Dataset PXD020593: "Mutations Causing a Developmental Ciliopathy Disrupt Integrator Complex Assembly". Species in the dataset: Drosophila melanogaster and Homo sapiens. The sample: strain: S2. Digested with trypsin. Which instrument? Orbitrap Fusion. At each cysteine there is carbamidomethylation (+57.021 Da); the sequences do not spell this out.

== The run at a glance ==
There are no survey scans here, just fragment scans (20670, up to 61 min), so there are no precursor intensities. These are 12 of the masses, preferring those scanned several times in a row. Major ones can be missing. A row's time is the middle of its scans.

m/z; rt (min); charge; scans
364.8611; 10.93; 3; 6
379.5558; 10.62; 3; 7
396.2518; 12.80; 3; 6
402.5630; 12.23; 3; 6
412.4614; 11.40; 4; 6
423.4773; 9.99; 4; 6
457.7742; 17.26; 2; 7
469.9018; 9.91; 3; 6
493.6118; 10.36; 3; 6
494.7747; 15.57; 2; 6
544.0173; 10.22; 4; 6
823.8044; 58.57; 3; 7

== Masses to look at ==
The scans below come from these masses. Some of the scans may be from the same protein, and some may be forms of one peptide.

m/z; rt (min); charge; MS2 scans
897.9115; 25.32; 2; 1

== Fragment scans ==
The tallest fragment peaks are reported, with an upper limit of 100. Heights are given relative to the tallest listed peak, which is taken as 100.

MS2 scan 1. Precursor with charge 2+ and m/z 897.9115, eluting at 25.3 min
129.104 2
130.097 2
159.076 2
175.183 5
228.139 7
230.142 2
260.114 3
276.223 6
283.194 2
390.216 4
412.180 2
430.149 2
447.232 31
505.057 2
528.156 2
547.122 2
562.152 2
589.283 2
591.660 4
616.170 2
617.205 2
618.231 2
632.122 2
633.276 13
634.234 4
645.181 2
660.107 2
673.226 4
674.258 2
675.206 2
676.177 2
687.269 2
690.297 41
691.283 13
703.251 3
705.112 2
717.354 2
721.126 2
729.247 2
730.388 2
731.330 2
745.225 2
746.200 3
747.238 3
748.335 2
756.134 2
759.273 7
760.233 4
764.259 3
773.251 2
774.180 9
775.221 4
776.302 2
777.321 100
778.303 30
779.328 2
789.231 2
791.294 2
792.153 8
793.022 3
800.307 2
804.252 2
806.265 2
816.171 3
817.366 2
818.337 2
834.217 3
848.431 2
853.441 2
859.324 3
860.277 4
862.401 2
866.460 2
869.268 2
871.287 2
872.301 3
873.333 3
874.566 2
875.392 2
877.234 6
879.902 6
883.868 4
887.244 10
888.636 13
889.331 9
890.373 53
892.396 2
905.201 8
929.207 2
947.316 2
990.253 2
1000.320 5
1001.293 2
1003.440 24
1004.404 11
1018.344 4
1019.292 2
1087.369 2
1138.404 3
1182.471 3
Peptide candidates:
- TGTTGQSGAESGTTEPSAR - very low
Protein: Mucin-19 (MUC19, Q7Z5P9, Homo sapiens), if the peptide is right
Assigned peaks: 159.08 -> b2; 228.14 -> y2-H2O; 633.28 -> b7; 690.30 -> b8; 890.37 -> b10

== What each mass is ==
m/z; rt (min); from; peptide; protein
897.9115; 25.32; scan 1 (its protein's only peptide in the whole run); TGTTGQSGAESGTTEPSAR (only a guess); MUC19, if the peptide is right (rests on one peptide)